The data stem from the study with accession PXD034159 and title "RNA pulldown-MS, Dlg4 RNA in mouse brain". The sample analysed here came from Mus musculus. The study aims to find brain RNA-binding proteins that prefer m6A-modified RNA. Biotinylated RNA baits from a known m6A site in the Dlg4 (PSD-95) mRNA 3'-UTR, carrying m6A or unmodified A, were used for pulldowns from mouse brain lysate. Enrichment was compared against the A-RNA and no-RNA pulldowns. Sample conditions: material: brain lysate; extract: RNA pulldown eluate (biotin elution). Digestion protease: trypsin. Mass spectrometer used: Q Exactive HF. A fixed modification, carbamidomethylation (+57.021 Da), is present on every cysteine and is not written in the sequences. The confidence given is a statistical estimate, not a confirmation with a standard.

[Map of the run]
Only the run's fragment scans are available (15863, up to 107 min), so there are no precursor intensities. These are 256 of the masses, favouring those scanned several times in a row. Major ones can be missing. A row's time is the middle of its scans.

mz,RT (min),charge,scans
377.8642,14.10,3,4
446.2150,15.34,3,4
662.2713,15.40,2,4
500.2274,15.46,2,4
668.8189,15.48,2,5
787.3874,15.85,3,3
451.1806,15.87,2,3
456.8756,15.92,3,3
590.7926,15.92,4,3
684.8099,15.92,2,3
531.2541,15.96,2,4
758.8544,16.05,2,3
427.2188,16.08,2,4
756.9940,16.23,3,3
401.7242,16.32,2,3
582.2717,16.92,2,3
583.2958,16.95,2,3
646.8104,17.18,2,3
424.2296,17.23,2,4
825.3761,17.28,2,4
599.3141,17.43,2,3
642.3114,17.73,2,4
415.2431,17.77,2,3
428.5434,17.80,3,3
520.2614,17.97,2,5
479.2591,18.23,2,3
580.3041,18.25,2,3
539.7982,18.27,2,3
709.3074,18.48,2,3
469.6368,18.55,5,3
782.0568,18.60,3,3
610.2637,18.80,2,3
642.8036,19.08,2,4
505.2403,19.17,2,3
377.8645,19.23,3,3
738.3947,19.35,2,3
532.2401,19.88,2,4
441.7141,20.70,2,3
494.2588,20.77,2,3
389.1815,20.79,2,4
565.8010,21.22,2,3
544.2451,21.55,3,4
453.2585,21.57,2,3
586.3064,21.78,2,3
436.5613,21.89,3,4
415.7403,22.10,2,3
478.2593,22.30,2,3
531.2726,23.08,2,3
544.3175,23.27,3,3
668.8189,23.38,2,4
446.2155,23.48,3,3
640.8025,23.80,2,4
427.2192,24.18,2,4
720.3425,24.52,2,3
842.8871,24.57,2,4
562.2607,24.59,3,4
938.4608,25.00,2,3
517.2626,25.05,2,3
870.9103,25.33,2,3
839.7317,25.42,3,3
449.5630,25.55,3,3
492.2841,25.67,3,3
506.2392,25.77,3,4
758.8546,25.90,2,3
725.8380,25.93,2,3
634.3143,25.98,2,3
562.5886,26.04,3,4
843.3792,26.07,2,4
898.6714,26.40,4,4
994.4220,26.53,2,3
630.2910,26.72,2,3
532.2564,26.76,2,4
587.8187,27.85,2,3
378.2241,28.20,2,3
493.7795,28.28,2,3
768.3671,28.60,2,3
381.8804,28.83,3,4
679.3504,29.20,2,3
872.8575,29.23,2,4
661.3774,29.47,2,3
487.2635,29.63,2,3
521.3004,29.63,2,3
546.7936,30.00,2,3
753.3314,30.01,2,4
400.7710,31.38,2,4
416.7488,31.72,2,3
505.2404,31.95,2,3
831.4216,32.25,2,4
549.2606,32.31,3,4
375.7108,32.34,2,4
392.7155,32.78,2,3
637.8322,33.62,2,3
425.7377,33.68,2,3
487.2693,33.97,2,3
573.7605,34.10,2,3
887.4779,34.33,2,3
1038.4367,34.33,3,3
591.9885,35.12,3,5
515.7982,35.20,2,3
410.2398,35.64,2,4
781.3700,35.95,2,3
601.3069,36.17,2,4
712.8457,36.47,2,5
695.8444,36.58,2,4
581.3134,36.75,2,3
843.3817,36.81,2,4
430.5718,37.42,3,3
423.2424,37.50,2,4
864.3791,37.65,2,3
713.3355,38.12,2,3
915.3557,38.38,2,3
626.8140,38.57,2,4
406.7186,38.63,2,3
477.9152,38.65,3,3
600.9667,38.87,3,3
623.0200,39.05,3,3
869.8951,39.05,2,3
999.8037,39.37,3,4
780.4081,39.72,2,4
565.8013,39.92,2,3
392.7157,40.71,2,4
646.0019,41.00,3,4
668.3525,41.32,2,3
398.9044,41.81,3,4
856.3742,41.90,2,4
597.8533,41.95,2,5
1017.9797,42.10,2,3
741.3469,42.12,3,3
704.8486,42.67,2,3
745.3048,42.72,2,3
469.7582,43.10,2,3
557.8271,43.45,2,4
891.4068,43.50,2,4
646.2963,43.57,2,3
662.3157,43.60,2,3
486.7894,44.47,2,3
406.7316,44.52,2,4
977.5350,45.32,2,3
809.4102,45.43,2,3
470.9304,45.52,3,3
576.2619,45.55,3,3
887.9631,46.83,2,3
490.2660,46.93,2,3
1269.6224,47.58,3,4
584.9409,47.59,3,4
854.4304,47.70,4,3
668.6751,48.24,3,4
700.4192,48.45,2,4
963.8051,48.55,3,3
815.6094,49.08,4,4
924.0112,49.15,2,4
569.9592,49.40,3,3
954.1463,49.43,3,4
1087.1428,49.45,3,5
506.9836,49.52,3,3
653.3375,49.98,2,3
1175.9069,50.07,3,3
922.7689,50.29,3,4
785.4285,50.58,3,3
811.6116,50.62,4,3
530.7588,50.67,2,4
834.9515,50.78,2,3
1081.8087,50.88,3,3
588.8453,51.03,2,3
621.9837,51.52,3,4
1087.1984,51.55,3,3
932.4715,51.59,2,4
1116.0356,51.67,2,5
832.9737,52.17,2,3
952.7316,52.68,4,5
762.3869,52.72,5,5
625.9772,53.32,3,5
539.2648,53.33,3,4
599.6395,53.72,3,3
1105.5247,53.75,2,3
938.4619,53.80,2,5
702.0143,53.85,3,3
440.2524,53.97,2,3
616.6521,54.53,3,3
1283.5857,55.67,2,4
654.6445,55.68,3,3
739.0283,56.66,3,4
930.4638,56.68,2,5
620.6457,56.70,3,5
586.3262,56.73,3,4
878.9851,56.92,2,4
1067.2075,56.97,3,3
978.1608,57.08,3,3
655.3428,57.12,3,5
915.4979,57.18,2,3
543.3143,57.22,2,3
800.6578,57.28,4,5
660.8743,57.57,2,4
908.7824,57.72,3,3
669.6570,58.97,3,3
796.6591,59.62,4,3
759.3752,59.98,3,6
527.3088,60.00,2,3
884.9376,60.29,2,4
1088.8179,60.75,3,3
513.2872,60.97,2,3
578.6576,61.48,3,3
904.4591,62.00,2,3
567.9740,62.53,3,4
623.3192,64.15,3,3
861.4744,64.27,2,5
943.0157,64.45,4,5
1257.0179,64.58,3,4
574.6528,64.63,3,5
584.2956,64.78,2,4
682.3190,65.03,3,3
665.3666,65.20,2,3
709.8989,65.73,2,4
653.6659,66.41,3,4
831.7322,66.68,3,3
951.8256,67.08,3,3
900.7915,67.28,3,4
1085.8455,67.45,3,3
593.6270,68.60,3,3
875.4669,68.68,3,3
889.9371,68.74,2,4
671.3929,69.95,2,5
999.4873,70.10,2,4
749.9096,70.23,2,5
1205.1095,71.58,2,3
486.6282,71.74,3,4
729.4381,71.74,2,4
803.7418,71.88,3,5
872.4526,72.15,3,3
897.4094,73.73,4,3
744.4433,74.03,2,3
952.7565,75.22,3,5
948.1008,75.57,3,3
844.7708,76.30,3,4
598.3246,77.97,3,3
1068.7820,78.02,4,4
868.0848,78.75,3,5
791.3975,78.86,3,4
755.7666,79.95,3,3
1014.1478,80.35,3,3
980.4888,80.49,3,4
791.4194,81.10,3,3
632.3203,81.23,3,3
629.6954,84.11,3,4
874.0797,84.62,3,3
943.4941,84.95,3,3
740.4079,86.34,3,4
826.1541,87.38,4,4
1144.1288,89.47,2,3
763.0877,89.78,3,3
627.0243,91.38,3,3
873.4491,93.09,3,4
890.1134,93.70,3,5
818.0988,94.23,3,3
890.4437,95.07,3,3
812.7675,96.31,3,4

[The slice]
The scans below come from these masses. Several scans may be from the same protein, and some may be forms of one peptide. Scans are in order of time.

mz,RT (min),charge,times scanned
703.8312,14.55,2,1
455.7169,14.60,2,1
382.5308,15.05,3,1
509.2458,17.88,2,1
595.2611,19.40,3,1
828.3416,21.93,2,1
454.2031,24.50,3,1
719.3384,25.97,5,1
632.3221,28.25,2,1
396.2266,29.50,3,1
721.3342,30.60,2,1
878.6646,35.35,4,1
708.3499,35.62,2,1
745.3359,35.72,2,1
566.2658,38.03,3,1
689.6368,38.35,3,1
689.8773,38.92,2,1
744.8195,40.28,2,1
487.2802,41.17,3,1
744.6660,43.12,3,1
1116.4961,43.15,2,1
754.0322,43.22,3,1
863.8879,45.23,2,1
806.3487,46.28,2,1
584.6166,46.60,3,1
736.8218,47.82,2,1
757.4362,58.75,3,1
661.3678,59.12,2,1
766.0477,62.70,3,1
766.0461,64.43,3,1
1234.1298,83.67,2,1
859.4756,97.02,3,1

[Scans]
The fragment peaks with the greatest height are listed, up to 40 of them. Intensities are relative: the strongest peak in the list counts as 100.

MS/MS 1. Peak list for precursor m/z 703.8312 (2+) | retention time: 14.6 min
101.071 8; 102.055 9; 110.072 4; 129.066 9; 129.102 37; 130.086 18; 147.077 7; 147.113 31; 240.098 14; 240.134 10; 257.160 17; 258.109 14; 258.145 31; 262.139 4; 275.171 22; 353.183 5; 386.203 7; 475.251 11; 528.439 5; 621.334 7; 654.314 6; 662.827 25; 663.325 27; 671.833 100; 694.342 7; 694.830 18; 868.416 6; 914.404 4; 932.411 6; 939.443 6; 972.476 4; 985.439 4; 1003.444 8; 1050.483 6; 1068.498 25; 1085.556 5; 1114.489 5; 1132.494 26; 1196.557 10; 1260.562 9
Call: EQLM[+15.9949]REEAEQK [99%]
From: Caprin-1 (Caprin1, Q60865)
Annotated peaks: 101.071 is immonium Q | 102.055 is a1 | 129.102 is y1-H2O | 130.086 is y1-NH3 | 147.113 is y1 | 240.098 is b2-H2O | 257.160 is y2-H2O | 258.109 is b2 | 258.145 is y2-NH3 | 275.171 is y2 | 353.183 is b3-H2O | 386.203 is y3-H2O | 475.251 is y4 | 671.833 is precursor-CH4SO^2 | 694.830 is precursor-H2O^2 | 868.416 is b7-CH4SO | 914.404 is b7-H2O | 932.411 is b7 | 972.476 is y8-CH4SO | 985.439 is b8-H2O | 1003.444 is b8 | 1068.498 is b9-CH4SO | 1085.556 is y9-CH4SO | 1114.489 is b9-H2O | 1132.494 is b9 | 1196.557 is b10-CH4SO | 1260.562 is b10

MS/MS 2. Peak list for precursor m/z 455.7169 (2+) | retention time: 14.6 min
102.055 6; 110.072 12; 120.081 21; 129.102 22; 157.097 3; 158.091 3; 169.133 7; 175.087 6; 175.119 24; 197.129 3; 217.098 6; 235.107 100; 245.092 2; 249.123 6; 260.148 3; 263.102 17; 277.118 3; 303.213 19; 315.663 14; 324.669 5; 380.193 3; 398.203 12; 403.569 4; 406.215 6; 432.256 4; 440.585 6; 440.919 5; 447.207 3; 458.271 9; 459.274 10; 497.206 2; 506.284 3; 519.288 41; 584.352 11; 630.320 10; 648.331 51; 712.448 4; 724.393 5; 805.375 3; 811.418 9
Call: DFESEKR [99%]
From: Unconventional myosin-XVIIIa (Myo18a, Q9JMH9)
Annotated peaks: 102.055 is immonium E | 120.081 is immonium F | 158.091 is y1-NH3 | 175.119 is y1 | 235.107 is a2 | 245.092 is b2-H2O | 249.123 is int. FE-CO | 260.148 is y4^2 | 263.102 is b2 | 277.118 is int. FE | 303.213 is y2 | 315.663 is y5-H2O^2 | 324.669 is y5^2 | 398.203 is y6^2 | 432.256 is y3 | 447.207 is precursor-NH3^2 | 519.288 is y4 | 630.320 is y5-H2O | 648.331 is y5

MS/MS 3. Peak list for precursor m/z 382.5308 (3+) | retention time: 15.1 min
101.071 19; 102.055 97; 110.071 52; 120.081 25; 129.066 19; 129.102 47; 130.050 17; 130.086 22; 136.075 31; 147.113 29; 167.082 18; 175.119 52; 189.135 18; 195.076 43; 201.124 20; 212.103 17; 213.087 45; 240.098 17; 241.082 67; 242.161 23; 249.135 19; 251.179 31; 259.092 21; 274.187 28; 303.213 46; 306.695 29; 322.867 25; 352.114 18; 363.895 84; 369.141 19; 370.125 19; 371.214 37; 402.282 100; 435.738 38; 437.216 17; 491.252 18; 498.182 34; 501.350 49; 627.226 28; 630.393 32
Call: QEEEEVVRK [99%]
From: YTH domain-containing family protein 1 (Ythdf1, P59326)
Annotated peaks: 101.071 is a1 | 102.055 is immonium E | 129.102 is y1-H2O | 130.086 is y1-NH3 | 147.113 is y1 | 240.098 is b2-H2O | 241.082 is b2-NH3 | 251.179 is y4^2 | 259.092 is int. EE | 303.213 is y2 | 306.695 is y5-H2O^2 | 369.141 is b3-H2O | 370.125 is b3-NH3 | 371.214 is y6-H2O^2 | 402.282 is y3 | 435.738 is y7-H2O^2 | 498.182 is b4-H2O | 501.350 is y4 | 627.226 is b5-H2O | 630.393 is y5

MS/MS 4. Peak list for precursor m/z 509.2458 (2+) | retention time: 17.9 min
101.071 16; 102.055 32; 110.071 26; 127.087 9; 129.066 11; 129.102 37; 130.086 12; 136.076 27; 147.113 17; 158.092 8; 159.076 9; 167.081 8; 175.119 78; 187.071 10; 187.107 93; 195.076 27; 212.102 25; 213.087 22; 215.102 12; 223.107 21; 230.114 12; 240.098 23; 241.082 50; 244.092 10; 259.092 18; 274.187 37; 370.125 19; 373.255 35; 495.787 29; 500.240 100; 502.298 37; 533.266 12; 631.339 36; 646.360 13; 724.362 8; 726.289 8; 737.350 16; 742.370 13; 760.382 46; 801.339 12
Against scan 3, this peptide measures about 128.09 Da lighter. Moved by the same mass: scan 3's y2 to 175.119 (y1 here), y3 to 274.187 (y2 here), y4 to 373.255 (y3 here), y5 to 502.298 (y4 here).
Call: QEEEEVVR [99%]
From: YTH domain-containing family protein 1 (Ythdf1, P59326)
Annotated peaks: 101.071 is a1 | 102.055 is immonium E | 158.092 is y1-NH3 | 175.119 is y1 | 230.114 is a2 | 240.098 is b2-H2O | 241.082 is b2-NH3 | 259.092 is int. EE | 274.187 is y2 | 370.125 is b3-NH3 | 373.255 is y3 | 500.240 is precursor-H2O^2 | 502.298 is y4 | 631.339 is y5 | 726.289 is b6-H2O | 742.370 is y6-H2O | 760.382 is y6

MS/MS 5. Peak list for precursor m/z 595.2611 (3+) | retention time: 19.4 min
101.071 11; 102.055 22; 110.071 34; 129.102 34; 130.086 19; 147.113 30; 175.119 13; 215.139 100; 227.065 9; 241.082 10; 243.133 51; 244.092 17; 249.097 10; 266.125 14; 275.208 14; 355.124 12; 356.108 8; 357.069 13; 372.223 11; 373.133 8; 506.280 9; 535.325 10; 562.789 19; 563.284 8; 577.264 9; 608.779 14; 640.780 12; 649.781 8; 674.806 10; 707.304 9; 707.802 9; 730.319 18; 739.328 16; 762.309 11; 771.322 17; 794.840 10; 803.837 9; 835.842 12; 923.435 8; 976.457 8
Call: LEEDQEDM[+15.9949]NELM[+15.9949]KK [90%]
From: Unconventional myosin-XVIIIa (Myo18a, Q9JMH9)
Annotated peaks: 101.071 is immonium Q | 102.055 is immonium E | 129.102 is y1-H2O | 130.086 is y1-NH3 | 147.113 is y1 | 215.139 is a2 | 243.133 is b2 | 244.092 is int. DQ | 275.208 is y2 | 355.124 is int. EDQ-H2O | 373.133 is int. EDQ | 535.325 is y4 | 640.780 is y10-NH3^2 | 739.328 is y12-CH4SO^2 | 762.309 is y12-H2O^2 | 771.322 is y12^2 | 835.842 is y13^2

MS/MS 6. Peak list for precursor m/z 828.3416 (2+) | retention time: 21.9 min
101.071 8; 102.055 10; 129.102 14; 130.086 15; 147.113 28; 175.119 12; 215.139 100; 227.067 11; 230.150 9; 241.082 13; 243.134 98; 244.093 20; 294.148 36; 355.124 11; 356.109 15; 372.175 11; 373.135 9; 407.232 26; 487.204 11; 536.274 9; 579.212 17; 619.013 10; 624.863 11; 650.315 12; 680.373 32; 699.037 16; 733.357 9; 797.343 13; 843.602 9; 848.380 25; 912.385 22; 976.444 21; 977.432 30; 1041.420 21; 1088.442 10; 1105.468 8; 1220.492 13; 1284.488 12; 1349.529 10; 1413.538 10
Compared with scan 5, the neutral mass is about 128.09 Da lighter. Recurring here: scan 5's b2 and y1. Shifted by that mass: that scan's y4 to 407.232 (y3 here).
Call: LEEDQEDM[+15.9949]NELM[+15.9949]K [99%]
From: Unconventional myosin-XVIIIa (Myo18a, Q9JMH9)
Annotated peaks: 101.071 is immonium Q | 102.055 is immonium E | 129.102 is y1-H2O | 130.086 is y1-NH3 | 147.113 is y1 | 215.139 is a2 | 230.150 is y2-CH4SO | 243.134 is b2 | 244.093 is int. DQ | 294.148 is y2 | 355.124 is int. EDQ-H2O | 372.175 is b3 | 373.135 is int. EDQ | 407.232 is y3 | 487.204 is b4 | 536.274 is y4 | 650.315 is y5 | 733.357 is y6-CH4SO | 797.343 is y6 | 848.380 is y7-CH4SO | 912.385 is y7 | 1041.420 is y8 | 1413.538 is y11

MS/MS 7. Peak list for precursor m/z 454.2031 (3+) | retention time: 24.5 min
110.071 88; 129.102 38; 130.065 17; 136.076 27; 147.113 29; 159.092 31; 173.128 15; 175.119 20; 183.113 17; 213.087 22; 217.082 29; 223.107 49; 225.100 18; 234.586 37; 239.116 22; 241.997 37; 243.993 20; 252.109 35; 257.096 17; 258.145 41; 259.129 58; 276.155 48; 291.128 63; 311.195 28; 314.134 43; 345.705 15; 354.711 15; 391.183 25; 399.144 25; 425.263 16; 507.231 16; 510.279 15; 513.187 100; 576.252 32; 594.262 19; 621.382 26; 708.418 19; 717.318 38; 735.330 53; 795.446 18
Call: HNM[+15.9949]NIGTWDEK [99%]
From: YTH domain-containing family protein 3 (Ythdf3, Q8BYK6)
Annotated peaks: 110.071 is immonium H | 129.102 is y1-H2O | 147.113 is y1 | 159.092 is immonium W | 252.109 is b2 | 257.096 is b4^2 | 258.145 is y2-H2O | 259.129 is y2-NH3 | 276.155 is y2 | 391.183 is y3 | 399.144 is b3 | 513.187 is b4 | 717.318 is y6-H2O | 735.330 is y6
Another precursor seems to contribute: LSSPVLHR (2+, m/z 454.77): 175.119 is y1 | 425.263 is y3 | 621.382 is y5 | 708.418 is y6 | 795.446 is y7

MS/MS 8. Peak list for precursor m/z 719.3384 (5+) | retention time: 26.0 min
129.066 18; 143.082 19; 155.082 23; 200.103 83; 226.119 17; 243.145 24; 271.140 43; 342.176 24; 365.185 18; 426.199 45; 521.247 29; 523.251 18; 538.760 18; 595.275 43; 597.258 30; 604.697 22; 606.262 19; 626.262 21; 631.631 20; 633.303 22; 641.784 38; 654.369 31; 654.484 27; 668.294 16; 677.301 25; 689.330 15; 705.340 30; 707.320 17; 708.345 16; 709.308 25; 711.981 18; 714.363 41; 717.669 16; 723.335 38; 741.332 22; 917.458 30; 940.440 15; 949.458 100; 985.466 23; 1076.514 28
Call: SSGPPPPSGSSGSEAAAGAAAPASQHPATGTGAVQTEAM[+15.9949]K picked at isotope +1 [60%] or other [40%]
From: Caprin-1 (Caprin1, Q60865), if the peptide is right
Annotated peaks: 200.103 is int. AAG | 271.140 is int. AAAG | 365.185 is y3 | 426.199 is b5 | 521.247 is int. PASQH | 523.251 is b6 | 595.275 is y5 | 633.303 is y19^3 | 723.335 is y6 | 917.458 is y19-CH4SO^2 | 949.458 is y19^2

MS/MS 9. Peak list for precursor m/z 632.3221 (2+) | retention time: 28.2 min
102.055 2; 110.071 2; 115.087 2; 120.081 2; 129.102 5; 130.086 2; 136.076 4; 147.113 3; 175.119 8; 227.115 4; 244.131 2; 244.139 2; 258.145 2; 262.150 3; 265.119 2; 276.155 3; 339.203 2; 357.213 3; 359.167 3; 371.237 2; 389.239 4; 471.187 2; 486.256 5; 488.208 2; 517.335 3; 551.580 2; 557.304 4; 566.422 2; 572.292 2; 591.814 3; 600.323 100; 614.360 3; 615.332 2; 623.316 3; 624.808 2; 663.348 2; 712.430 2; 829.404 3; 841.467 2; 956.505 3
Call: SRDEIVEM[+15.9949]IR [90%]
From: Unconventional myosin-XVIIIa (Myo18a, Q9JMH9)
Annotated peaks: 102.055 is immonium E | 175.119 is y1 | 227.115 is b2-NH3 | 244.139 is b2 | 359.167 is b3 | 371.237 is y3-CH4SO | 471.187 is b4-NH3 | 488.208 is b4 | 600.323 is precursor-CH4SO^2 | 623.316 is precursor-H2O^2 | 663.348 is y5 | 712.430 is y6-CH4SO | 829.404 is b7 | 956.505 is y8-CH4SO

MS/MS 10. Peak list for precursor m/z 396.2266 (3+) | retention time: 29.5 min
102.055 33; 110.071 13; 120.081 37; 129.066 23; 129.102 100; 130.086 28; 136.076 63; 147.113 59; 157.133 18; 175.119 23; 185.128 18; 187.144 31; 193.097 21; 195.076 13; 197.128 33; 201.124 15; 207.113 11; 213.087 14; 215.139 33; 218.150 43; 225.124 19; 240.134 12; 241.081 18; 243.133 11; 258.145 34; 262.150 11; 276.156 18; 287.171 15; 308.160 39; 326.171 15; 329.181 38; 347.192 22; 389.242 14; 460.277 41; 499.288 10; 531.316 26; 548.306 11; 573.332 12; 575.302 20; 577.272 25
Call: LKEQLDALEK [99%]
From: Intersectin-2 (Itsn2, Q9Z0R6)
Annotated peaks: 102.055 is immonium E | 129.102 is y1-H2O | 130.086 is y1-NH3 | 147.113 is y1 | 258.145 is y2-H2O | 276.156 is y2 | 389.242 is y3 | 460.277 is y4 | 499.288 is b4 | 575.302 is y5

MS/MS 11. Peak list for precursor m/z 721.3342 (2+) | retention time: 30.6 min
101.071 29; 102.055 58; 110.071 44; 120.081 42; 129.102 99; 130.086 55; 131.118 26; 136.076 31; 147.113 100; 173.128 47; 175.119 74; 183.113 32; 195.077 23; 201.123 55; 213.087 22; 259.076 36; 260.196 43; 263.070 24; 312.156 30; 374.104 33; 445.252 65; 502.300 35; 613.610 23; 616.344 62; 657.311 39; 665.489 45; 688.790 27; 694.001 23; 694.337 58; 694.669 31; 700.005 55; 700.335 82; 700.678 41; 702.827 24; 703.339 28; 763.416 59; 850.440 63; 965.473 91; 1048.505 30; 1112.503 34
Call: LSEM[+15.9949]DSFNNQLK [99%]
From: Intersectin-2 (Itsn2, Q9Z0R6)
Annotated peaks: 101.071 is immonium Q | 102.055 is immonium E | 120.081 is immonium F | 129.102 is y1-H2O | 130.086 is y1-NH3 | 147.113 is y1 | 173.128 is a2 | 183.113 is b2-H2O | 201.123 is b2 | 260.196 is y2 | 263.070 is int. M[+15.9949]D | 312.156 is b3-H2O | 502.300 is y4 | 616.344 is y5 | 763.416 is y6 | 850.440 is y7 | 965.473 is y8 | 1048.505 is y9-CH4SO | 1112.503 is y9

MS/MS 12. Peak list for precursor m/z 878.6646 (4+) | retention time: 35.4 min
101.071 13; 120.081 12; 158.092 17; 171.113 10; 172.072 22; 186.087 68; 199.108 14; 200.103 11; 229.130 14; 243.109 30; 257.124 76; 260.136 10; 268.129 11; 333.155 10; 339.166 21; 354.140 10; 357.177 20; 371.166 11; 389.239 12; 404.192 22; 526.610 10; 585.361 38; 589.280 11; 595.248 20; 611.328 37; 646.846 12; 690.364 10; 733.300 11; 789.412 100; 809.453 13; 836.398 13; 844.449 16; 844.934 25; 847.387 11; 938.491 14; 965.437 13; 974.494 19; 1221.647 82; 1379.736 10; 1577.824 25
Call: NAAFGQSGGANSDSNSVGNAQPTSAPSVESHPVLEK [90%]
From: YTH domain-containing family protein 1 (Ythdf1, P59326)
Annotated peaks: 101.071 is immonium Q | 120.081 is immonium F | 158.092 is a2 | 171.113 is int. PT-CO | 172.072 is int. GN | 186.087 is b2 | 199.108 is int. PT | 200.103 is int. AQ | 229.130 is a3 | 243.109 is int. GAN | 257.124 is b3 | 333.155 is int. FGQ | 354.140 is int. ESH | 357.177 is int. PTSA | 371.166 is int. GNAQ | 389.239 is y3 | 404.192 is b4 | 526.610 is y15^3 | 585.361 is y5 | 611.328 is y11^2 | 646.846 is y12^2 | 690.364 is y13^2 | 789.412 is y15^2 | 809.453 is y7 | 844.934 is y16-NH3^2 | 938.491 is y8 | 974.494 is y19^2 | 1221.647 is y11 | 1577.824 is y15

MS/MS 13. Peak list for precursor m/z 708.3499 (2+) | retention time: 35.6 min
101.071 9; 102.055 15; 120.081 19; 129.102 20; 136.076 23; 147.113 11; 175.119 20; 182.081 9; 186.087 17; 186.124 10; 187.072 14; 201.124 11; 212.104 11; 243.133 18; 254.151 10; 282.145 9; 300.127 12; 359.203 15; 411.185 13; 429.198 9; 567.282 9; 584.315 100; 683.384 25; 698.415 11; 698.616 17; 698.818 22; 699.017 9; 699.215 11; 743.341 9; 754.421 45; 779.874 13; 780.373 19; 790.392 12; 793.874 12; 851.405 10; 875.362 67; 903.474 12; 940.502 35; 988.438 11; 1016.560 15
Call: TGTSEWAVPQPSR [99%]
From: Intersectin-2 (Itsn2, Q9Z0R6)
Annotated peaks: 101.071 is immonium Q | 102.055 is immonium E | 175.119 is y1 | 359.203 is y3 | 584.315 is y5 | 683.384 is y6 | 754.421 is y7 | 940.502 is y8

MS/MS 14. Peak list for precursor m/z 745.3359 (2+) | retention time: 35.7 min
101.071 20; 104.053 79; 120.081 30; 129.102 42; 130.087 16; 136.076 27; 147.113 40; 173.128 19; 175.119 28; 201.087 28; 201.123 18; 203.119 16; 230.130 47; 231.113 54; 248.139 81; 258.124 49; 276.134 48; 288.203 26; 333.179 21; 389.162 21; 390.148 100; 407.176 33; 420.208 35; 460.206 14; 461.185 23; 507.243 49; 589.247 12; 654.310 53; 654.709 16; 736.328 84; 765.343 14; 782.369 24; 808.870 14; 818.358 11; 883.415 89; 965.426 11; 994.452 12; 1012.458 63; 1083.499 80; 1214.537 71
Call: QFMAETQFSSGEK [99%]
From: Caprin-1 (Caprin1, Q60865)
Annotated peaks: 101.071 is a1 | 104.053 is immonium M | 120.081 is immonium F | 129.102 is y1-H2O | 130.087 is y1-NH3 | 147.113 is y1 | 201.087 is int. AE | 248.139 is a2 | 258.124 is b2-H2O | 276.134 is b2 | 333.179 is y3 | 389.162 is b3-H2O | 390.148 is b3-NH3 | 407.176 is b3 | 420.208 is y4 | 460.206 is b4-H2O | 461.185 is b4-NH3 | 507.243 is y5 | 589.247 is b5-H2O | 654.310 is y6 | 736.328 is precursor-H2O^2 | 765.343 is y7-NH3 | 782.369 is y7 | 818.358 is b7-H2O | 883.415 is y8 | 965.426 is b8-H2O | 994.452 is y9-H2O | 1012.458 is y9 | 1083.499 is y10

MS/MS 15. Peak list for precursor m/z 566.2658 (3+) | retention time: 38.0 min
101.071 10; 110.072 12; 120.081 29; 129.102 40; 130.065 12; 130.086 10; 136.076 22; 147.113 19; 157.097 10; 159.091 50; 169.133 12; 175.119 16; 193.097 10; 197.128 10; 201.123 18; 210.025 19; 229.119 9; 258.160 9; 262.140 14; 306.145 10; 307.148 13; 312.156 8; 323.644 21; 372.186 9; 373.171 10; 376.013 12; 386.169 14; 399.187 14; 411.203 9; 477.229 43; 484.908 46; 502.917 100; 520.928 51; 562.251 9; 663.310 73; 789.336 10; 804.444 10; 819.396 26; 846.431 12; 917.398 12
Call: SPVDYGTSAGVWSQDK [90%]
From: YTH domain-containing family protein 1 (Ythdf1, P59326)
Annotated peaks: 101.071 is immonium Q | 129.102 is y1-H2O | 130.086 is y1-NH3 | 136.076 is immonium Y | 147.113 is y1 | 157.097 is a2 | 159.091 is immonium W | 169.133 is int. PV-CO | 197.128 is int. PV | 262.140 is y2 | 312.156 is int. PVD | 323.644 is y5-NH3^2 | 372.186 is y3-H2O | 373.171 is y3-NH3 | 399.187 is b4 | 477.229 is y4 | 562.251 is b5 | 663.310 is y5 | 789.336 is b8-H2O | 819.396 is y7 | 917.398 is b10-H2O

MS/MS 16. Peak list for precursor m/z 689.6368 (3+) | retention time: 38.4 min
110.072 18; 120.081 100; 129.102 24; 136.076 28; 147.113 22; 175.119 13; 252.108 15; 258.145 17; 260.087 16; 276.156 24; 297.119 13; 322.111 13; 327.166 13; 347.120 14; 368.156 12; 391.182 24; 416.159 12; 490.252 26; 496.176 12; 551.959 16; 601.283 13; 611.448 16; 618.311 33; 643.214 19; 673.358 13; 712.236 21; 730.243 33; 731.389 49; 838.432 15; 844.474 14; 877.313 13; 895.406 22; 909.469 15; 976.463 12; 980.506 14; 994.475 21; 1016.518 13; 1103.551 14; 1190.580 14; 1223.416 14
Call: NHDEM[+15.9949]SFSSGDIIQVDEK [99%]
From: Intersectin-2 (Itsn2, Q9Z0R6)
Annotated peaks: 110.072 is immonium H | 120.081 is immonium F | 129.102 is y1-H2O | 147.113 is y1 | 252.108 is b2 | 258.145 is y2-H2O | 260.087 is int. SGD | 276.156 is y2 | 322.111 is b5^2 | 347.120 is int. SSGD | 391.182 is y3 | 490.252 is y4 | 496.176 is b4 | 601.283 is y5-NH3 | 618.311 is y5 | 643.214 is b5 | 712.236 is b6-H2O | 730.243 is b6 | 731.389 is y6 | 844.474 is y7 | 877.313 is b7 | 1016.518 is y9 | 1103.551 is y10 | 1190.580 is y11 | 1223.416 is b11

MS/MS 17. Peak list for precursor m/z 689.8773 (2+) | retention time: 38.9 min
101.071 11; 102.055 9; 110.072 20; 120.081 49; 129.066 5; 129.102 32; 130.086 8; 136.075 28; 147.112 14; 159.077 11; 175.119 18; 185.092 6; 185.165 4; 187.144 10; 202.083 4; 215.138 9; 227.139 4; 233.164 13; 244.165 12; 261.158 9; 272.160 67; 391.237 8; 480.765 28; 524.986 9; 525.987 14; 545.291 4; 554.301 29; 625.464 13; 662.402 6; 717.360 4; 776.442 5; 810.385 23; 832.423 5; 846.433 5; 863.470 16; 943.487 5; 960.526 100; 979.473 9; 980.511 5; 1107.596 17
Call: TGIFPSNYVRPK [99%]
From: Intersectin-2 (Itsn2, Q9Z0R6)
Annotated peaks: 120.081 is immonium F | 129.102 is y1-H2O | 130.086 is y1-NH3 | 136.075 is immonium Y | 147.112 is y1 | 159.077 is b2 | 185.092 is int. PS | 202.083 is int. SN | 227.139 is y2-NH3 | 233.164 is int. IF-CO | 244.165 is y2 | 261.158 is int. IF | 272.160 is b3 | 480.765 is y8^2 | 545.291 is y9-H2O^2 | 554.301 is y9^2 | 662.402 is y5 | 717.360 is b7 | 776.442 is y6 | 863.470 is y7 | 943.487 is y8-NH3 | 960.526 is y8 | 1107.596 is y9

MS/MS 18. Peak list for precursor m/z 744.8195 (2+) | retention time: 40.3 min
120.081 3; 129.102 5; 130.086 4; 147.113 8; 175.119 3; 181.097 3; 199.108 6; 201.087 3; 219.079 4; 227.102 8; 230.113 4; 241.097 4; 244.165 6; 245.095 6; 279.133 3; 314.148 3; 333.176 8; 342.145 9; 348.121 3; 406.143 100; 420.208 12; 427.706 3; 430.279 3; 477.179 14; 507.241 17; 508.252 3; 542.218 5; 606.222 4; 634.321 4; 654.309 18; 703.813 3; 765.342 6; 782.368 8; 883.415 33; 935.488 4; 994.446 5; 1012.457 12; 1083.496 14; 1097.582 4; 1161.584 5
Compared with scan 14, this peptide measures about 1.03 Da lighter. The peaks in common include scan 14's y3, y4, y5, y6, y7, y8, y9 and y10. Shifted by that mass: that scan's b3 to 406.143.
Call: [-17.0265]-QFM[+15.9949]AETQFSSGEK [99%]
From: Caprin-1 (Caprin1, Q60865)
Annotated peaks: 120.081 is immonium F | 129.102 is y1-H2O | 130.086 is y1-NH3 | 147.113 is y1 | 201.087 is int. AE | 219.079 is int. M[+15.9949]A | 230.113 is int. TQ | 241.097 is b2-H2O | 333.176 is y3 | 342.145 is b3-CH4SO | 348.121 is int. M[+15.9949]AE | 406.143 is b3 | 420.208 is y4 | 477.179 is b4 | 507.241 is y5 | 606.222 is b5 | 654.309 is y6 | 765.342 is y7-NH3 | 782.368 is y7 | 883.415 is y8 | 994.446 is y9-H2O | 1012.457 is y9 | 1083.496 is y10

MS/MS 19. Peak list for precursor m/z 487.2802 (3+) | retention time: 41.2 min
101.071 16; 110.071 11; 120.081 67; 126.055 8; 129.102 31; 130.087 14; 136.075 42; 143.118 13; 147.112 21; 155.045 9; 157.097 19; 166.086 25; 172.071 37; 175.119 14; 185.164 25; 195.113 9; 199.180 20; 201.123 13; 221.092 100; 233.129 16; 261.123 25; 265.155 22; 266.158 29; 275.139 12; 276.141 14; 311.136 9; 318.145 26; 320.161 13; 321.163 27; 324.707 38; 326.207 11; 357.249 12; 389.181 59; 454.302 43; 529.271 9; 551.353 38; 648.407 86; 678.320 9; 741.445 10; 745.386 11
Call: GNVGIGGSAVPPPPIK [90%]
From: YTH domain-containing family protein 3 (Ythdf3, Q8BYK6)
Annotated peaks: 129.102 is y1-H2O | 130.087 is y1-NH3 | 147.112 is y1 | 155.045 is b2-NH3 | 172.071 is b2 | 311.136 is b4-NH3 | 324.707 is y6^2 | 357.249 is y3 | 454.302 is y4 | 551.353 is y5 | 648.407 is y6

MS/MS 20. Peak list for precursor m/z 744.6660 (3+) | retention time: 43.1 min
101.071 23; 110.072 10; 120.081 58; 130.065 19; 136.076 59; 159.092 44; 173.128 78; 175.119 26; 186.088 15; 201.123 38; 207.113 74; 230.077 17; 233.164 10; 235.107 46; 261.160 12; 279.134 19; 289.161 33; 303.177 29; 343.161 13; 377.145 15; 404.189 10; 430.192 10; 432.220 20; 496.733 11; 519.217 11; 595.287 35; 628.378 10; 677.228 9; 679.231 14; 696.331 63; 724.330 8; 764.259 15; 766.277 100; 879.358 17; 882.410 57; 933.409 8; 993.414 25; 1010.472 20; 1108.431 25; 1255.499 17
Call: TVNDLEDSYGQQWTYEQR [99%]
From: Sodium/potassium-transporting ATPase subunit alpha-3 (Atp1a3, Q6PIC6)
Annotated peaks: 101.071 is immonium Q | 136.076 is immonium Y | 159.092 is immonium W | 173.128 is a2 | 175.119 is y1 | 186.088 is int. GQ | 201.123 is b2 | 230.077 is int. ND | 303.177 is y2 | 343.161 is int. NDL | 430.192 is b4 | 432.220 is y3 | 496.733 is y7-H2O^2 | 595.287 is y4 | 696.331 is y5 | 882.410 is y6 | 1010.472 is y7
Another precursor seems to contribute: SFFDNISCDDNR (2+, m/z 745.30): 235.107 is b2 | 289.161 is y2 | 404.189 is y3 | 519.217 is y4 | 724.330 is b6 | 766.277 is y6 | 879.358 is y7 | 1108.431 is y9 | 1255.499 is y10

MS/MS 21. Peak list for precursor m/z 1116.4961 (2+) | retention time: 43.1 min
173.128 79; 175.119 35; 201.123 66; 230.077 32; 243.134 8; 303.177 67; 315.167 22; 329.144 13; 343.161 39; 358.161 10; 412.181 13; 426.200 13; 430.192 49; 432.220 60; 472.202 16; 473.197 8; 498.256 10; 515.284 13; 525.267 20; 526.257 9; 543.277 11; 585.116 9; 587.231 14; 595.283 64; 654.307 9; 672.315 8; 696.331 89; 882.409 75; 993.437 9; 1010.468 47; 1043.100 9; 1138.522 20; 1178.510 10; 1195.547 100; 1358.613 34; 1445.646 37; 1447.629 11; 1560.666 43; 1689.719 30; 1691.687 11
The same neutral mass as scan 20, at another charge and at about the same time. The peaks in common include scan 20's b4, y1, y2, y3, y4, y5, y6 and y7.
Call: TVNDLEDSYGQQWTYEQR [99%]
From: Sodium/potassium-transporting ATPase subunit alpha-3 (Atp1a3, Q6PIC6)
Annotated peaks: 173.128 is a2 | 175.119 is y1 | 201.123 is b2 | 230.077 is int. ND | 243.134 is int. LE | 303.177 is y2 | 315.167 is b3 | 329.144 is int. VND | 343.161 is int. NDL | 358.161 is int. DLE | 412.181 is b4-H2O | 430.192 is b4 | 432.220 is y3 | 472.202 is int. NDLE | 515.284 is a5 | 525.267 is b5-H2O | 543.277 is b5 | 595.283 is y4 | 654.307 is b6-H2O | 672.315 is b6 | 696.331 is y5 | 882.409 is y6 | 993.437 is y7-NH3 | 1010.468 is y7 | 1138.522 is y8 | 1178.510 is y9-NH3 | 1195.547 is y9 | 1358.613 is y10 | 1445.646 is y11 | 1560.666 is y12 | 1689.719 is y13

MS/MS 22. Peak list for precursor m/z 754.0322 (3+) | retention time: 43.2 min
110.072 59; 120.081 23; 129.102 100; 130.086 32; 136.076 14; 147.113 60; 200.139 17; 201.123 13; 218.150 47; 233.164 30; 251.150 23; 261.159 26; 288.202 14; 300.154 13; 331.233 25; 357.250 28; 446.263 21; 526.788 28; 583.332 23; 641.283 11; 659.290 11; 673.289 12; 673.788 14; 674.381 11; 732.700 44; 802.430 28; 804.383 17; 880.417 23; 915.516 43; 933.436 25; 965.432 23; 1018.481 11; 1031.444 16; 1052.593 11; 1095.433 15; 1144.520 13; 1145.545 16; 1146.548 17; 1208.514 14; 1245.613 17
Call: KAM[+15.9949]EVEM[+15.9949]EDLHLQIDDIAK [99%]
From: Unconventional myosin-XVIIIa (Myo18a, Q9JMH9)
Annotated peaks: 110.072 is immonium H | 129.102 is y1-H2O | 130.086 is y1-NH3 | 147.113 is y1 | 200.139 is b2 | 201.123 is y2-NH3 | 218.150 is y2 | 251.150 is int. LH | 300.154 is int. DIA | 331.233 is y3 | 446.263 is y4 | 526.788 is y9^2 | 583.332 is y10^2 | 673.289 is b11^2 | 673.788 is b11^2+i | 732.700 is precursor-CH4SO^3 | 802.430 is y7 | 915.516 is y8 | 965.432 is b16^2 | 1095.433 is b9 | 1144.520 is b10-CH4SO | 1208.514 is b10

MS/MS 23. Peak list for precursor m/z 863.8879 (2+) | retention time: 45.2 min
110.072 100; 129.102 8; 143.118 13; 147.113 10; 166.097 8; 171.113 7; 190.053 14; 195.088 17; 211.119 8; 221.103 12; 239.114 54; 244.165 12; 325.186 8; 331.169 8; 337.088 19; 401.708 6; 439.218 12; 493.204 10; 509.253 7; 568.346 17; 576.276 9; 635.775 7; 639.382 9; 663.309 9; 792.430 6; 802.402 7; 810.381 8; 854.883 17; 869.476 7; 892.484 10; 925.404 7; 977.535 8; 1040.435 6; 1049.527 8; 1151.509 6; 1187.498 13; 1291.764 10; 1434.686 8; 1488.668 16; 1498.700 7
Call: HTTSIFDDFSHYEK [99%]
From: YTH domain-containing family protein 1 (Ythdf1, P59326) (or a close relative)
Annotated peaks: 110.072 is immonium H | 129.102 is y1-H2O | 147.113 is y1 | 211.119 is a2 | 221.103 is b2-H2O | 239.114 is b2 | 439.218 is y3 | 576.276 is y4 | 635.775 is b11-H2O^2 | 663.309 is y5 | 810.381 is y6 | 854.883 is precursor-H2O^2 | 925.404 is y7 | 1040.435 is y8 | 1151.509 is b10 | 1187.498 is y9 | 1488.668 is y12

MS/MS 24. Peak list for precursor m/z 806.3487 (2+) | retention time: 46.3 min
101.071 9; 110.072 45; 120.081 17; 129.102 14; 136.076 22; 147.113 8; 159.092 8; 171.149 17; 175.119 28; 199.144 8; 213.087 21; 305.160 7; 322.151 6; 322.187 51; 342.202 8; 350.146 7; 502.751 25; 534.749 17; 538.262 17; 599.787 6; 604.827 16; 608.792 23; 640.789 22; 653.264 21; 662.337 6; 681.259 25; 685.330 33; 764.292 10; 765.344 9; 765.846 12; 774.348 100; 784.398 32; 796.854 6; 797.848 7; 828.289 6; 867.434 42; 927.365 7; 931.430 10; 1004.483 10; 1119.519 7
Call: [-17.0265]-QGYPDHM[+15.9949]VFSEFR [99%]
From: Unconventional myosin-XVIIIa (Myo18a, Q9JMH9)
Annotated peaks: 101.071 is immonium Q | 110.072 is immonium H | 120.081 is immonium F | 136.076 is immonium Y | 175.119 is y1 | 213.087 is int. PD | 305.160 is y2-NH3 | 322.187 is y2 | 350.146 is int. PDH | 502.751 is y8-CH4SO^2 | 534.749 is y8^2 | 538.262 is y4 | 608.792 is y10-CH4SO^2 | 640.789 is y10^2 | 653.264 is a6 | 681.259 is b6 | 685.330 is y5 | 774.348 is precursor-CH4SO^2 | 784.398 is y6 | 828.289 is b7 | 867.434 is y7-CH4SO | 927.365 is b8 | 931.430 is y7 | 1119.519 is y9-CH4SO

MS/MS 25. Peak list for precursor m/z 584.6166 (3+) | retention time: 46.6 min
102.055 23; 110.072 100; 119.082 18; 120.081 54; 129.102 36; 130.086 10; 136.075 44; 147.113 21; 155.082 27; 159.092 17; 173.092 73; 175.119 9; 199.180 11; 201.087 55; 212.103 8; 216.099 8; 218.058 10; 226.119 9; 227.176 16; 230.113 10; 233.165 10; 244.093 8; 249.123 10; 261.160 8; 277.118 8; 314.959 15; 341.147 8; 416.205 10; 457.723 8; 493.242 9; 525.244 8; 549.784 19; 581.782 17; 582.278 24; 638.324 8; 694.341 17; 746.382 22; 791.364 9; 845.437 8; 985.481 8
Call: AEEFILAM[+15.9949]HLTDM[+15.9949]AK [99%]
From: Intersectin-2 (Itsn2, Q9Z0R6)
Annotated peaks: 102.055 is immonium E | 110.072 is immonium H | 120.081 is immonium F | 129.102 is y1-H2O | 130.086 is y1-NH3 | 147.113 is y1 | 173.092 is a2 | 199.180 is int. IL-CO | 201.087 is b2 | 227.176 is int. IL | 233.165 is int. FI-CO | 249.123 is int. EF-CO | 261.160 is int. FI | 277.118 is int. EF | 416.205 is y7^2 | 493.242 is y9-CH4SO^2 | 525.244 is y9^2 | 549.784 is y10-CH4SO^2 | 581.782 is y10^2 | 582.278 is y10^2+i | 638.324 is y11^2 | 694.341 is y6 | 985.481 is y9-CH4SO

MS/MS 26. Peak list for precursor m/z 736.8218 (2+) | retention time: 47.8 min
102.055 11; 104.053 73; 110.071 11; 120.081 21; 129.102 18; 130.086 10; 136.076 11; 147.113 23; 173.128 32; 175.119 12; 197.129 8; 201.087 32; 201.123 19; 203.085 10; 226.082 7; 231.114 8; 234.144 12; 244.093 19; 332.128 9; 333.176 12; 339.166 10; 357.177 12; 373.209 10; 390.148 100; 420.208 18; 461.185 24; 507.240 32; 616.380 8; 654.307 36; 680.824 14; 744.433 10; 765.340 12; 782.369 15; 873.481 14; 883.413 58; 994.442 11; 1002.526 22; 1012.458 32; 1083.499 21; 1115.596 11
Relative to scan 18, the neutral mass is about 16.00 Da lighter. Recurring here: scan 18's y3, y4, y5, y6, y7, y8, y9 and y10. Shifted by that mass: scan 18's b3 to 390.148, b4 to 461.185.
Call: [-17.0265]-QFMAETQFSSGEK [99%]
From: Caprin-1 (Caprin1, Q60865)
Annotated peaks: 102.055 is immonium E | 104.053 is immonium M | 120.081 is immonium F | 129.102 is y1-H2O | 130.086 is y1-NH3 | 147.113 is y1 | 201.087 is int. AE | 203.085 is int. MA | 231.114 is a2 | 332.128 is int. MAE | 333.176 is y3 | 390.148 is b3 | 420.208 is y4 | 461.185 is b4 | 507.240 is y5 | 654.307 is y6 | 765.340 is y7-NH3 | 782.369 is y7 | 883.413 is y8 | 994.442 is y9-H2O | 1012.458 is y9 | 1083.499 is y10

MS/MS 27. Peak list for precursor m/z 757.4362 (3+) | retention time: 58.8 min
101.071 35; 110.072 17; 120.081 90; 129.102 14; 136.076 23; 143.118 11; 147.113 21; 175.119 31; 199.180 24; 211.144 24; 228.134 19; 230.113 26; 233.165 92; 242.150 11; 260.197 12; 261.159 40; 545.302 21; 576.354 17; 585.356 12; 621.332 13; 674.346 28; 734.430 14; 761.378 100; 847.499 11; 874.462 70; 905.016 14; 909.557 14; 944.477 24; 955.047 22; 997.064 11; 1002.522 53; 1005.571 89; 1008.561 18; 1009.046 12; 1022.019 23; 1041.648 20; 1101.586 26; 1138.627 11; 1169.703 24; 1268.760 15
Call: LFTTVRPLIQVQLSEEQIR [99%]
From: Unconventional myosin-XVIIIa (Myo18a, Q9JMH9)
Annotated peaks: 101.071 is immonium Q | 120.081 is immonium F | 175.119 is y1 | 211.144 is int. PL | 228.134 is int. QV | 233.165 is a2 | 242.150 is int. IQ | 261.159 is b2 | 545.302 is y4 | 576.354 is b10-H2O^2 | 585.356 is b10^2 | 674.346 is y5 | 761.378 is y6 | 874.462 is y7 | 955.047 is y16^2 | 997.064 is y17-NH3^2 | 1002.522 is y8 | 1005.571 is y17^2 | 1041.648 is b9 | 1101.586 is y9 | 1169.703 is b10 | 1268.760 is b11

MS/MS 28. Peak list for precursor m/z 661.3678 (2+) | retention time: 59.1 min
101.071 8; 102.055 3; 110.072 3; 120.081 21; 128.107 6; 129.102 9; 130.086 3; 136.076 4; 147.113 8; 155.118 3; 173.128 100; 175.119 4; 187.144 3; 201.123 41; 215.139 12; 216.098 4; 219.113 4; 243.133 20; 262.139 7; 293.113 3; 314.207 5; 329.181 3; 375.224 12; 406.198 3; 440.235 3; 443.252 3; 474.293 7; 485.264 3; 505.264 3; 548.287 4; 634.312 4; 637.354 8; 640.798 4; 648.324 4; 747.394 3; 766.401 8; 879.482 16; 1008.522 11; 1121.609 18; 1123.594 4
Call: TVLELQ[+0.9840]YVLDK [99%]
From: Caprin-1 (Caprin1, Q60865)
Annotated peaks: 102.055 is immonium E | 129.102 is y1-H2O | 130.086 is y1-NH3 | 136.076 is immonium Y | 147.113 is y1 | 173.128 is a2 | 201.123 is b2 | 215.139 is int. LE-CO | 243.133 is int. LE | 262.139 is y2 | 293.113 is int. Q[+0.9840]Y | 314.207 is b3 | 375.224 is y3 | 406.198 is int. LQ[+0.9840]Y | 443.252 is b4 | 474.293 is y4 | 485.264 is int. LELQ[+0.9840] | 505.264 is int. LQ[+0.9840]YV | 637.354 is y5 | 766.401 is y6 | 879.482 is y7 | 1008.522 is y8 | 1121.609 is y9

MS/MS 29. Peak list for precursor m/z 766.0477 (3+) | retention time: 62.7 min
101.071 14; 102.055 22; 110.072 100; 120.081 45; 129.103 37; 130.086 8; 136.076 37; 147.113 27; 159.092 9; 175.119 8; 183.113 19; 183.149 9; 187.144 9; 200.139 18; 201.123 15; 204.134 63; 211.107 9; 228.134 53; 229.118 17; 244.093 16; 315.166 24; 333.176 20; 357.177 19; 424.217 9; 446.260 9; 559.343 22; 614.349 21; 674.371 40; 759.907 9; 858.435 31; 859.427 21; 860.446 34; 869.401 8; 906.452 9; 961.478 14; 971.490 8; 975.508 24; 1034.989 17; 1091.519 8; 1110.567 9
Call: LNEQ[+0.9840]YEHASIHLWDLLEGK [50%] or LNEQYEHASIHLWDLLEGK picked at isotope +1 [10%] or other [40%]
Either deamidation, or the instrument picked a heavier isotope.
From: Caprin-1 (Caprin1, Q60865), if the peptide is right
Annotated peaks (first sequence): 102.055 is immonium E | 110.072 is immonium H | 129.103 is y1-H2O | 130.086 is y1-NH3 | 136.076 is immonium Y | 147.113 is y1 | 159.092 is immonium W | 183.113 is int. SI-H2O | 200.139 is a2 | 201.123 is int. SI | 204.134 is y2 | 211.107 is b2-NH3 | 228.134 is b2 | 229.118 is int. DL | 244.093 is int. NE | 315.166 is y3-H2O | 333.176 is y3 | 357.177 is b3 | 446.260 is y4 | 559.343 is y5 | 674.371 is y6 | 759.907 is y13^2 | 860.446 is y7 | 869.401 is b14^2 | 961.478 is y16-H2O^2

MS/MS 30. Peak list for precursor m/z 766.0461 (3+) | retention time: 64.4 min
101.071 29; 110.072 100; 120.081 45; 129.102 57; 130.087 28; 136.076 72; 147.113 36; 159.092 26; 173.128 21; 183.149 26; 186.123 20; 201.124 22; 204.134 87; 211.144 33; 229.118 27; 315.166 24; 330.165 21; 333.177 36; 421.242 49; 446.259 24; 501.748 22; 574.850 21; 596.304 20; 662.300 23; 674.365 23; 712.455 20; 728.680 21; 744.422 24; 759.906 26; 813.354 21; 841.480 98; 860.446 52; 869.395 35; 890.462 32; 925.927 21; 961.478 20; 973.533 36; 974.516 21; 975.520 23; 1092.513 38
Call: LN[+0.9840]EQYEHASIHLWDLLEGK [98%]
From: Caprin-1 (Caprin1, Q60865)
Annotated peaks: 101.071 is immonium Q | 110.072 is immonium H | 129.102 is y1-H2O | 130.087 is y1-NH3 | 136.076 is immonium Y | 147.113 is y1 | 159.092 is immonium W | 186.123 is y2-H2O | 201.124 is a2 | 204.134 is y2 | 229.118 is b2 | 315.166 is y3-H2O | 330.165 is a3 | 333.177 is y3 | 446.259 is y4 | 662.300 is b11^2 | 674.365 is y6 | 759.906 is y13^2 | 860.446 is y7 | 869.395 is b14^2 | 925.927 is b15^2 | 961.478 is y16-NH3^2 | 973.533 is y8

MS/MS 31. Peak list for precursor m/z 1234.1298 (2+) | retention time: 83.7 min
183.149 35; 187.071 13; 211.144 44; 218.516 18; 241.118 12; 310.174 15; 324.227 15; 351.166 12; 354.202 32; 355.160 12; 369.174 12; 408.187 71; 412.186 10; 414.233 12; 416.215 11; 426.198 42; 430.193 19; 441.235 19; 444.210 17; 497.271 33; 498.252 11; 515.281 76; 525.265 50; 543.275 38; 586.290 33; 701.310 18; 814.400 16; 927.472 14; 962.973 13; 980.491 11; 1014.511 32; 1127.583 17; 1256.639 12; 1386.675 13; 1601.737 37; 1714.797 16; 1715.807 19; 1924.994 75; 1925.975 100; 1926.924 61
Call: Q[+0.9840]GLSGVPILSEEELSLLDEFYK [98%]
From: Caprin-1 (Caprin1, Q60865)
Annotated peaks: 187.071 is b2 | 310.174 is y2 | 324.227 is int. PIL | 369.174 is b4-H2O | 416.215 is a5 | 426.198 is b5-H2O | 444.210 is b5 | 515.281 is a6 | 525.265 is b6-H2O | 543.275 is b6 | 586.290 is y4 | 701.310 is y5 | 814.400 is y6 | 927.472 is y7 | 1014.511 is y8 | 1127.583 is y9 | 1256.639 is y10 | 1601.737 is y13 | 1924.994 is y16

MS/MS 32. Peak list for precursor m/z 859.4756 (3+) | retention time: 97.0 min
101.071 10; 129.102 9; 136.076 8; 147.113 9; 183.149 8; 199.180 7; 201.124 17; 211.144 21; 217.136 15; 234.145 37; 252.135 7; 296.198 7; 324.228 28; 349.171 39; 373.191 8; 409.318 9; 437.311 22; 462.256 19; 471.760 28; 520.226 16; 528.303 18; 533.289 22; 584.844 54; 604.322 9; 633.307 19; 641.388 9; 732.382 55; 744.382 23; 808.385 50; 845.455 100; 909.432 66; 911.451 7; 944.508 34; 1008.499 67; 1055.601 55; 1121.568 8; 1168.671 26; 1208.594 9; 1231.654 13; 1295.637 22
Call: MLQM[+15.9949]LVLPLIISSLVTGM[+15.9949]AALDSK [90%] or M[+15.9949]LQMLVLPLIISSLVTGM[+15.9949]AALDSK [5%]
The site of the modification is ambiguous.
From: Excitatory amino acid transporter 1 (Slc1a3, P56564)
Annotated peaks (first sequence): 101.071 is immonium Q | 129.102 is y1-H2O | 147.113 is y1 | 183.149 is int. LP-CO | 201.124 is int. IS | 211.144 is int. LP | 217.136 is a2 | 234.145 is y2 | 324.228 is int. LPL | 349.171 is y3 | 373.191 is b3 | 437.311 is int. LPLI | 462.256 is y4 | 520.226 is b4 | 533.289 is y5 | 604.322 is y6 | 633.307 is b5 | 732.382 is b6 | 744.382 is y8-CH4SO | 808.385 is y8 | 845.455 is b7 | 909.432 is y9 | 944.508 is y10-CH4SO | 1008.499 is y10 | 1055.601 is b9 | 1121.568 is y11 | 1168.671 is b10 | 1231.654 is y13-CH4SO | 1295.637 is y13

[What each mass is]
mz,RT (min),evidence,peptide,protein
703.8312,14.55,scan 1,EQLM[+15.9949]REEAEQK,Caprin1
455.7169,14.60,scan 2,DFESEKR,Myo18a
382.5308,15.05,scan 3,QEEEEVVRK,Ythdf1
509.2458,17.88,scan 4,QEEEEVVR,Ythdf1
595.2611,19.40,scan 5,LEEDQEDM[+15.9949]NELM[+15.9949]KK,Myo18a
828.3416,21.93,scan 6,LEEDQEDM[+15.9949]NELM[+15.9949]K,Myo18a
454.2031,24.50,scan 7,HNM[+15.9949]NIGTWDEK,Ythdf3
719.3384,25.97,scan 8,SSGPPPPSGSSGSEAAAGAAAPASQHPATGTGAVQTEAM[+15.9949]K picked at isotope +1 (uncertain),"Caprin1, if the peptide is right"
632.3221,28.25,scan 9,SRDEIVEM[+15.9949]IR,Myo18a
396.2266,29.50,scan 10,LKEQLDALEK,Itsn2
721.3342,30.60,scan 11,LSEM[+15.9949]DSFNNQLK,Itsn2
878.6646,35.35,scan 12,NAAFGQSGGANSDSNSVGNAQPTSAPSVESHPVLEK,Ythdf1
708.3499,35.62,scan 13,TGTSEWAVPQPSR,Itsn2
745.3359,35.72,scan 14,QFMAETQFSSGEK,Caprin1
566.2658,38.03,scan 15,SPVDYGTSAGVWSQDK,Ythdf1
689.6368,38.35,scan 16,NHDEM[+15.9949]SFSSGDIIQVDEK,Itsn2
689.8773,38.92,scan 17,TGIFPSNYVRPK,Itsn2
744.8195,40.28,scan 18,[-17.0265]-QFM[+15.9949]AETQFSSGEK,Caprin1
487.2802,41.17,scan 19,GNVGIGGSAVPPPPIK,Ythdf3
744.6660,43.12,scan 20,TVNDLEDSYGQQWTYEQR,Atp1a3
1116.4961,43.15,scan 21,TVNDLEDSYGQQWTYEQR,Atp1a3
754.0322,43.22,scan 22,KAM[+15.9949]EVEM[+15.9949]EDLHLQIDDIAK,Myo18a
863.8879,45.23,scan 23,HTTSIFDDFSHYEK,Ythdf1 (or a close relative)
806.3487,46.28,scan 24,[-17.0265]-QGYPDHM[+15.9949]VFSEFR,Myo18a
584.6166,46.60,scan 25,AEEFILAM[+15.9949]HLTDM[+15.9949]AK,Itsn2
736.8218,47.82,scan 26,[-17.0265]-QFMAETQFSSGEK,Caprin1
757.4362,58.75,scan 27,LFTTVRPLIQVQLSEEQIR,Myo18a
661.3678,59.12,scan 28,TVLELQ[+0.9840]YVLDK,Caprin1
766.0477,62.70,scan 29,LNEQ[+0.9840]YEHASIHLWDLLEGK (uncertain),"Caprin1, if the peptide is right"
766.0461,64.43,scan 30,LN[+0.9840]EQYEHASIHLWDLLEGK,Caprin1
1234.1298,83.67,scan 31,Q[+0.9840]GLSGVPILSEEELSLLDEFYK,Caprin1
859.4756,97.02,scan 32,MLQM[+15.9949]LVLPLIISSLVTGM[+15.9949]AALDSK (site uncertain),Slc1a3

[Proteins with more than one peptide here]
- Scans 1, 14, 18, 26, 28, 30 and 31: 5 peptides of Caprin-1 (Caprin1, Q60865). These scans cover residues 132-142, 146-156, 168-189, 201-219 and 296-308 of its 707 residues. Scans 8 and 29 may belong here too.
- Scans 2, 5, 6, 9, 22, 24 and 27: 7 peptides of Unconventional myosin-XVIIIa (Myo18a, Q9JMH9). These scans cover residues 288-297, 1106-1118, 1235-1253, 1643-1649, 1703-1721 and 1744-1757 of its 2050 residues.
- Scans 3, 4, 12, 15 and 23: 5 peptides of YTH domain-containing family protein 1 (Ythdf1, P59326). These scans cover residues 335-370, 454-469, 528-541 and 543-551 of its 559 residues. 1 of the peptides could also come from a close relative.
- Scans 7 and 19: 2 peptides of YTH domain-containing family protein 3 (Ythdf3, Q8BYK6). These scans cover residues 256-282 of its 585 residues.
- Scans 10, 11, 13, 16, 17 and 25: 6 peptides of Intersectin-2 (Itsn2, Q9Z0R6). These scans cover residues 234-246, 300-314, 596-605, 611-622, 733-750 and 987-998 of its 1659 residues.